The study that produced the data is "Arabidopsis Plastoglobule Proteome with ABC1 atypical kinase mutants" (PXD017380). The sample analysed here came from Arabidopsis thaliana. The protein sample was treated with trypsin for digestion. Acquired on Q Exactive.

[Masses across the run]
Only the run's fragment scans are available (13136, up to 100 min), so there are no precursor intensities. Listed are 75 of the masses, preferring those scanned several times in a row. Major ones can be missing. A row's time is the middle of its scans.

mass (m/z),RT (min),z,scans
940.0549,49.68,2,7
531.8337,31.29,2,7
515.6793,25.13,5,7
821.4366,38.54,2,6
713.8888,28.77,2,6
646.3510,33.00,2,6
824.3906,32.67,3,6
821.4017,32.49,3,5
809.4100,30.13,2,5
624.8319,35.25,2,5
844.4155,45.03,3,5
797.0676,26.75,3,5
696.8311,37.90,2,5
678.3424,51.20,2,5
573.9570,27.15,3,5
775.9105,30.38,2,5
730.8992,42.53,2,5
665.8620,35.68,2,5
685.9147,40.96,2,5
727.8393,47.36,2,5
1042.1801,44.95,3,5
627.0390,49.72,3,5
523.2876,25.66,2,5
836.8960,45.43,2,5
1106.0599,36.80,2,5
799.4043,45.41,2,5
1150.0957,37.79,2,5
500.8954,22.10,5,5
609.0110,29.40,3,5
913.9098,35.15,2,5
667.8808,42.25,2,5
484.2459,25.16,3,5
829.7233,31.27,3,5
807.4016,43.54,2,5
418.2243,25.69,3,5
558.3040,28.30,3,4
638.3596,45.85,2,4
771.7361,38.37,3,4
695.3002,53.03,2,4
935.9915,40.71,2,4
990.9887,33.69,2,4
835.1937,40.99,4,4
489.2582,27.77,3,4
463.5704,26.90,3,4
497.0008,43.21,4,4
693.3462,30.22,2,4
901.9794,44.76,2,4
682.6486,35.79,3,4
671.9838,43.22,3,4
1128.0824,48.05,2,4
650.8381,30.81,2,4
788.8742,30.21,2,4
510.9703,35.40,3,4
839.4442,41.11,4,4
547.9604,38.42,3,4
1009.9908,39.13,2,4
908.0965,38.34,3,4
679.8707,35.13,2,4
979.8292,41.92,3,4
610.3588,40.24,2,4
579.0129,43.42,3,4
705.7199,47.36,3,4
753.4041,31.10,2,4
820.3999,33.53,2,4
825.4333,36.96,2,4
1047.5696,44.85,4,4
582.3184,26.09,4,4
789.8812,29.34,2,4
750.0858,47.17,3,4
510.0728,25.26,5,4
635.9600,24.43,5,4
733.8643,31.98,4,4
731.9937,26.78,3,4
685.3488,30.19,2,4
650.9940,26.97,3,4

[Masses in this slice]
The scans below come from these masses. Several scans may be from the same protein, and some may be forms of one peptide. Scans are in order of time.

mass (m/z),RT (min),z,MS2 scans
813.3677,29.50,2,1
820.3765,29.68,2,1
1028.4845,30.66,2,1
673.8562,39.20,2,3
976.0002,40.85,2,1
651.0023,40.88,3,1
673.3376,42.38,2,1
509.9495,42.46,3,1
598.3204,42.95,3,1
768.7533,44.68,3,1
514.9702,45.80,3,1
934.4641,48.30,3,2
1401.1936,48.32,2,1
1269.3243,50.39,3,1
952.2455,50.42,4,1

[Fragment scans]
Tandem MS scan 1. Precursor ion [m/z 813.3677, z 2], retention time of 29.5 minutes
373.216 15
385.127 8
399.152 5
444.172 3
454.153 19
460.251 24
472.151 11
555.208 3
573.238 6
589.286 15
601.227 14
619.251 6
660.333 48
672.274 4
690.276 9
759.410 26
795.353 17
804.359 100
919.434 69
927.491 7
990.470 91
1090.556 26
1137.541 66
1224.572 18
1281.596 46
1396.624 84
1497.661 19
Best hit: QTDGSFAC(+57.02)VAESPTR [99%]
From: Protein LPA3 (LPA3, Q8H0W0)
Peak identities: [(804.359, "precursor-H2O²⁺"), (990.470, "y9"), (1396.624, "y13"), (919.434, "y8"), (1137.541, "y10"), (660.333, "y6"), (1281.596, "y12"), (759.410, "y7"), (460.251, "y4"), (1497.661, "y14"), (1224.572, "y11"), (373.216, "y3"), (690.276, "b7-NH3")]

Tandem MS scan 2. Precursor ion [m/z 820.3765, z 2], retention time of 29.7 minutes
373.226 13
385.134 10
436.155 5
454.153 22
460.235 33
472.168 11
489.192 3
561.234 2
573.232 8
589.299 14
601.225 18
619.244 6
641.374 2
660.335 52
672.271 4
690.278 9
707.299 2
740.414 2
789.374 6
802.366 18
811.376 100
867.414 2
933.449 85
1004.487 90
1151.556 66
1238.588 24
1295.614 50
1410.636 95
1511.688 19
Relative to scan 1, this peptide measures about 14.02 Da heavier. Shared peaks include that scan's y6. Moved by the same mass: scan 1's y8 to 933.449, y9 to 1004.487, y10 to 1151.556, y11 to 1238.588, y12 to 1295.614.
Best hit: QTDGSFAC(+71.04)VAESPTR [75%]; alternatively something unlisted [25%]
From: Protein LPA3 (LPA3, Q8H0W0), if the peptide is right
Peak identities: [(811.376, "precursor-H2O²⁺"), (1410.636, "y13"), (1004.487, "y9"), (933.449, "y8"), (1151.556, "y10"), (660.335, "y6"), (1295.614, "y12"), (1238.588, "y11"), (1511.688, "y14"), (589.299, "y5"), (472.168, "b5-NH3"), (385.134, "b4-NH3"), (690.278, "b7-NH3"), (619.244, "b6-NH3"), (489.192, "b5"), (707.299, "b7")]

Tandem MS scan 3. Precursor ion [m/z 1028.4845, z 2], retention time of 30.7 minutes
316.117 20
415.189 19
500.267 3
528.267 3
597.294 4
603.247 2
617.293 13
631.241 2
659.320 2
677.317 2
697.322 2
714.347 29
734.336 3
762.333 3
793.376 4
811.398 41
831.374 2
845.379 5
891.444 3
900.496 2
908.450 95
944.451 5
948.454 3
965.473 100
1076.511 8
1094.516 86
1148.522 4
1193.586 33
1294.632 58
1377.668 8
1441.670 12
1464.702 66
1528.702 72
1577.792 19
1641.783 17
Best hit: GEEVISM(+15.99)TVEGPPPPEESR [99%]
From: Small nuclear ribonucleoprotein-associated protein (At4g20440, A0A384KCA8)
Peak identities: [(965.473, "y9"), (908.450, "y8"), (1094.516, "y10"), (1528.702, "y14"), (1464.702, "y14-CH4SO"), (1294.632, "y12"), (811.398, "y7"), (1193.586, "y11"), (714.347, "y6"), (316.117, "b3"), (1577.792, "y15-CH4SO"), (415.189, "b4"), (1641.783, "y15"), (617.293, "y5"), (1441.670, "y13"), (1377.668, "y13-CH4SO"), (1076.511, "y10-H2O"), (845.379, "b8-H2O"), (944.451, "b9-H2O"), (597.294, "y11²⁺"), (1148.522, "b11"), (528.267, "b5"), (948.454, "y9-NH3"), (762.333, "b7"), (697.322, "y6-NH3")]

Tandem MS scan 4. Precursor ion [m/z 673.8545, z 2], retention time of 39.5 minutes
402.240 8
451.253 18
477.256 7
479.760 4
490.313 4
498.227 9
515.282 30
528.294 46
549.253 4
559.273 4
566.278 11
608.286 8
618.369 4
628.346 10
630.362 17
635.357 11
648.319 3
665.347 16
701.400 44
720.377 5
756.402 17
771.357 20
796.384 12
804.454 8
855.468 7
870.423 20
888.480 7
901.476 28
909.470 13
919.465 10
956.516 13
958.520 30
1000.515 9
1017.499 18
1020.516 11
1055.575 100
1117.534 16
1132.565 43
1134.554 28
Best hit: QYPGPWQVMLK [99%]
From: Protein LPA3 (LPA3, Q8H0W0)
Peak identities: [(1055.575, "y9"), (528.294, "y9²⁺"), (958.520, "y8"), (451.253, "y7²⁺"), (665.347, "precursor-NH3²⁺"), (566.278, "int(PGPWQ)"), (804.454, "y6"), (618.369, "y5"), (490.313, "y4"), (479.760, "y8²⁺")]

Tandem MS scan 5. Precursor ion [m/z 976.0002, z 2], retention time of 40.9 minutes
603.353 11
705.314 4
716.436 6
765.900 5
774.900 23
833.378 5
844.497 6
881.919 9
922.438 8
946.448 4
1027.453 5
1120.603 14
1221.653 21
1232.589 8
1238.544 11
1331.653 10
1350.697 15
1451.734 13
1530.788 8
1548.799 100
Best hit: LTGMPTETFEQISQAVAK [90%]
From: Ribokinase (RBSK, A1A6H3)
Peak identities: [(1548.799, "y14"), (774.900, "y14²⁺"), (1221.653, "y11"), (1350.697, "y12"), (1120.603, "y10"), (1451.734, "y13"), (603.353, "y6"), (1530.788, "y14-H2O"), (844.497, "y8"), (716.436, "y7"), (765.900, "y14-H2O²⁺"), (705.314, "int(PTETFE)")]

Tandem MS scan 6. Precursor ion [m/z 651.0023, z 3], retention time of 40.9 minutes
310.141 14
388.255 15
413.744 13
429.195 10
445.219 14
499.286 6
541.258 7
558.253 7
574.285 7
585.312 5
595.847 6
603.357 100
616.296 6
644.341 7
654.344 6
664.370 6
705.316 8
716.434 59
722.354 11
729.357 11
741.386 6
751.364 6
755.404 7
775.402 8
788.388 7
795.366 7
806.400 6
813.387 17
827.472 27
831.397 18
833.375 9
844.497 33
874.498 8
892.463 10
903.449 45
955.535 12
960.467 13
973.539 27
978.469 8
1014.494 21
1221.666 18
Same neutral mass as scan 5, at another charge and at about the same time. The peaks in common include that scan's y6, y7, y8 and y11.
Best hit: LTGMPTETFEQISQAVAK [90%]
From: Ribokinase (RBSK, A1A6H3)
Peak identities: [(603.357, "y6"), (716.434, "y7"), (844.497, "y8"), (973.539, "y9"), (827.472, "y8-NH3"), (831.397, "b8"), (1221.666, "y11"), (813.387, "b8-H2O"), (388.255, "y4"), (413.744, "y8-H2O²⁺"), (960.467, "b9-H2O"), (955.535, "y9-H2O"), (978.469, "b9"), (705.316, "int(PTETFE)"), (499.286, "y5-NH3")]

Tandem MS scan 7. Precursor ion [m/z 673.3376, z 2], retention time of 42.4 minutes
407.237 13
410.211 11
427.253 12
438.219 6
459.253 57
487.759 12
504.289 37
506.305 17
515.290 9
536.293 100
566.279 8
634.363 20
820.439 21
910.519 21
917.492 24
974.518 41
Best hit: (-17.03)-QYPGPWQVM(+15.99)LK [99%]
From: Protein LPA3 (LPA3, Q8H0W0)
Peak identities: [(536.293, "y9²⁺"), (459.253, "y7²⁺"), (974.518, "y8"), (504.289, "y9-CH4SO²⁺"), (917.492, "y7"), (820.439, "y6"), (910.519, "y8-CH4SO"), (634.363, "y5"), (506.305, "y4"), (407.237, "y3"), (487.759, "y8²⁺"), (427.253, "y7-CH4SO²⁺"), (566.279, "int(PGPWQ)"), (438.219, "int(PGPW)")]

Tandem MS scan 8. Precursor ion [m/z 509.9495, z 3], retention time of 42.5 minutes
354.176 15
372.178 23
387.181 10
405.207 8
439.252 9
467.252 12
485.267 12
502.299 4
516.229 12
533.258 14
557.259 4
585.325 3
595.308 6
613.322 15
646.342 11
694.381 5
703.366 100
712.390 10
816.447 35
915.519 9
Best hit: EELLQVLGLQEEK [99%]
From: Protein LPA3 (LPA3, Q8H0W0)
Peak identities: [(703.366, "y6"), (816.447, "y7"), (372.178, "b3"), (613.322, "b5"), (533.258, "y4"), (516.229, "y4-NH3"), (467.252, "b4-H2O"), (485.267, "b4"), (646.342, "y5"), (712.390, "b6"), (915.519, "y8"), (595.308, "b5-H2O"), (694.381, "b6-H2O"), (585.325, "a5")]

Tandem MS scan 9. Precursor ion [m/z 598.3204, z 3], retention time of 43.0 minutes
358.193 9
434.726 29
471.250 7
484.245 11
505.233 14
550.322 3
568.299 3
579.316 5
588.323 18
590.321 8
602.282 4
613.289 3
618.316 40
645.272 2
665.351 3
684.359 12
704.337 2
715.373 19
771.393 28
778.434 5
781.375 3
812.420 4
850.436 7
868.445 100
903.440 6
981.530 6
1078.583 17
Best hit: LEIDFPPLPSSISSYK [99%]
From: Protein LPA3 (LPA3, Q8H0W0)
Peak identities: [(868.445, "y8"), (618.316, "b5"), (434.726, "y8²⁺"), (771.393, "y7"), (715.373, "b6"), (588.323, "y11²⁺"), (1078.583, "y10"), (505.233, "int(EIDF)"), (684.359, "y6"), (484.245, "y4"), (590.321, "a5"), (850.436, "y8-H2O"), (471.250, "b4"), (981.530, "y9"), (579.316, "y5-H2O"), (812.420, "b7")]

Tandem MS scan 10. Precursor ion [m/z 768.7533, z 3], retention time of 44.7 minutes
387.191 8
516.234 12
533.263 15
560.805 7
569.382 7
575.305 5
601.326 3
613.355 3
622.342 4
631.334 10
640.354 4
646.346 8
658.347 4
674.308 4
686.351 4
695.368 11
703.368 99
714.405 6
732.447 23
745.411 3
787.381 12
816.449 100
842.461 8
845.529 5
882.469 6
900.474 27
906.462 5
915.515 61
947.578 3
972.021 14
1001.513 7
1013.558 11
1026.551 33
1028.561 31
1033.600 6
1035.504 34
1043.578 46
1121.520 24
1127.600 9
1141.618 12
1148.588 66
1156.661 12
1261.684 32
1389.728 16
Compared with scan 8, the neutral mass is about 776.41 Da heavier. The peaks in common include that scan's y4, y5, y6, y7 and y8. Shifted by that mass: that scan's b3 to 1148.588 (b10 here), b4 to 1261.684 (b11 here), b5 to 1389.728 (b12 here).
Best hit: FTLGETKEELLQVLGLQEEK [99%]
From: Protein LPA3 (LPA3, Q8H0W0)
Peak identities: [(816.449, "y7"), (703.368, "y6"), (1148.588, "b10"), (915.515, "y8"), (1043.578, "y9"), (1035.504, "b9"), (1026.551, "y9-NH3"), (1261.684, "b11"), (1028.561, "y18²⁺"), (1389.728, "b12"), (533.263, "y4"), (972.021, "y17²⁺"), (516.234, "y4-NH3"), (1156.661, "y10"), (695.368, "b12²⁺"), (631.334, "b11²⁺"), (387.191, "y3-H2O"), (646.346, "y5"), (906.462, "b8"), (622.342, "b11-H2O²⁺")]

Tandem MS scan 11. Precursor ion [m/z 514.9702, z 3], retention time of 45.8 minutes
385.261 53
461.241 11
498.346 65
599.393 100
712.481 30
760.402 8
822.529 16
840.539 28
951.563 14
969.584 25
Best hit: AIEFLEGALTIIPR [99%]
From: Orf03 protein (orf03, Q38955)
Peak identities: [(599.393, "y5"), (498.346, "y4"), (385.261, "y3"), (712.481, "y6"), (840.539, "y8"), (969.584, "y9"), (822.529, "y8-H2O"), (951.563, "y9-H2O"), (461.241, "b4"), (760.402, "b7")]

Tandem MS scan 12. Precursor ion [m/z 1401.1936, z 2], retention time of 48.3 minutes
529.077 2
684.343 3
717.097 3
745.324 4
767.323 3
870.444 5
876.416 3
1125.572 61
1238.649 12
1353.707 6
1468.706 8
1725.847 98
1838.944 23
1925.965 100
Best hit: AAFDSVDGISIGSLDDIPGTSVTNFFR [90%]
From: Protein LPA3 (LPA3, Q8H0W0)
Peak identities: [(1925.965, "y18"), (1725.847, "y16"), (1125.572, "y10"), (1838.944, "y17"), (1238.649, "y11"), (1468.706, "y13"), (1353.707, "y12"), (870.444, "y7"), (745.324, "b8-H2O"), (684.343, "y5"), (876.416, "b9")]

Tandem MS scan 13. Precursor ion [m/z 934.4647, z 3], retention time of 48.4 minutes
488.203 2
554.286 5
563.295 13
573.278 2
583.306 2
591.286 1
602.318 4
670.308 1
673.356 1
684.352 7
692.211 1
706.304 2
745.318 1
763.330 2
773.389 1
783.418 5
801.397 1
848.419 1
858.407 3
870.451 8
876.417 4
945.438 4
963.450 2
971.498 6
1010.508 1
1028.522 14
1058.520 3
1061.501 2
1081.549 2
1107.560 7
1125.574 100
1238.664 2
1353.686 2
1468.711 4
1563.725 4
Same neutral mass as scan 12, in a different charge state and at about the same time. Recurring here: that scan's b9, y5, y7, y10, y11, y12 and y13.
Best hit: AAFDSVDGISIGSLDDIPGTSVTNFFR [99%]
From: Protein LPA3 (LPA3, Q8H0W0)
Peak identities: [(1125.574, "y10"), (1028.522, "y9"), (563.295, "y10²⁺"), (870.451, "y7"), (1107.560, "y10-H2O"), (684.352, "y5"), (971.498, "y8"), (554.286, "y10-H2O²⁺"), (783.418, "y6"), (876.417, "b9"), (1468.711, "y13"), (1563.725, "b16"), (945.438, "b10-H2O"), (858.407, "b9-H2O"), (1058.520, "b11-H2O"), (1353.686, "y12"), (1238.664, "y11"), (763.330, "b8"), (573.278, "b6-H2O"), (583.306, "y4"), (706.304, "b7"), (963.450, "b10"), (848.419, "a9"), (1010.508, "y9-H2O"), (745.318, "b8-H2O"), (591.286, "b6")]

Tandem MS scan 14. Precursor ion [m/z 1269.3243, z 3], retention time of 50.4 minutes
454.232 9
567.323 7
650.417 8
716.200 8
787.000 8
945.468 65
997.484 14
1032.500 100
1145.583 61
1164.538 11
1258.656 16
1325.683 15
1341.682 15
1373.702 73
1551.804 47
Best hit: AGVPVILDVGGM(+15.99)DTPIPNELLDSIDILSPNETELSR [60%]; alternatively something unlisted [40%]
From: Ribokinase (RBSK, A1A6H3), if the peptide is right
Peak identities: [(1032.500, "y9"), (1373.702, "y12"), (945.468, "y8"), (1145.583, "y10"), (1551.804, "b16"), (1258.656, "y11"), (1341.682, "b14"), (454.232, "int(IPNE)"), (650.417, "b7")]

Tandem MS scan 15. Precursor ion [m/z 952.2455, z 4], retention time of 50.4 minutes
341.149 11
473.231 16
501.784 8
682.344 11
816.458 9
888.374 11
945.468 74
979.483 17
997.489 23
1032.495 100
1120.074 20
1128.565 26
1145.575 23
Best hit: AGVPVILDVGGM(+15.99)DTPIPNELLDSIDILSPNETELSR [60%]; alternatively something unlisted [40%]
From: Ribokinase (RBSK, A1A6H3), if the peptide is right
Peak identities: [(1032.495, "y9"), (945.468, "y8"), (1128.565, "y10-NH3"), (1145.575, "y10"), (473.231, "y8²⁺"), (682.344, "int(PNELLD)")]

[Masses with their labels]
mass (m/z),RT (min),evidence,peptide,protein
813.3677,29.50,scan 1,QTDGSFAC(+57.02)VAESPTR,LPA3
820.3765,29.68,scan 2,QTDGSFAC(+71.04)VAESPTR (uncertain),"LPA3, if the peptide is right"
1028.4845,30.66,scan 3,GEEVISM(+15.99)TVEGPPPPEESR,Small nuclear ribonucleoprotein-associated protein (A0A384KCA8)
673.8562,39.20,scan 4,QYPGPWQVMLK,LPA3
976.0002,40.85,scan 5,LTGMPTETFEQISQAVAK,RBSK
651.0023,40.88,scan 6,LTGMPTETFEQISQAVAK,RBSK
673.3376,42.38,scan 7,(-17.03)-QYPGPWQVM(+15.99)LK,LPA3
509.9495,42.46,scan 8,EELLQVLGLQEEK,LPA3
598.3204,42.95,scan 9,LEIDFPPLPSSISSYK,LPA3
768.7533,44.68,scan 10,FTLGETKEELLQVLGLQEEK,LPA3
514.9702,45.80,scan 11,AIEFLEGALTIIPR,orf03
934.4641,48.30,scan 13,AAFDSVDGISIGSLDDIPGTSVTNFFR,LPA3
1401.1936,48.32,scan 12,AAFDSVDGISIGSLDDIPGTSVTNFFR,LPA3
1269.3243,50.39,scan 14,AGVPVILDVGGM(+15.99)DTPIPNELLDSIDILSPNETELSR (uncertain),"RBSK, if the peptide is right"
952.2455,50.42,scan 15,AGVPVILDVGGM(+15.99)DTPIPNELLDSIDILSPNETELSR (uncertain),"RBSK, if the peptide is right"

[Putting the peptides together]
- Scans 1, 4, 7, 8, 9, 10, 12 and 13: 6 peptides of Protein LPA3 (LPA3, Q8H0W0). These scans cover residues 77-92, 140-166 and 282-327 of its 358 residues. Scan 2 may belong here too.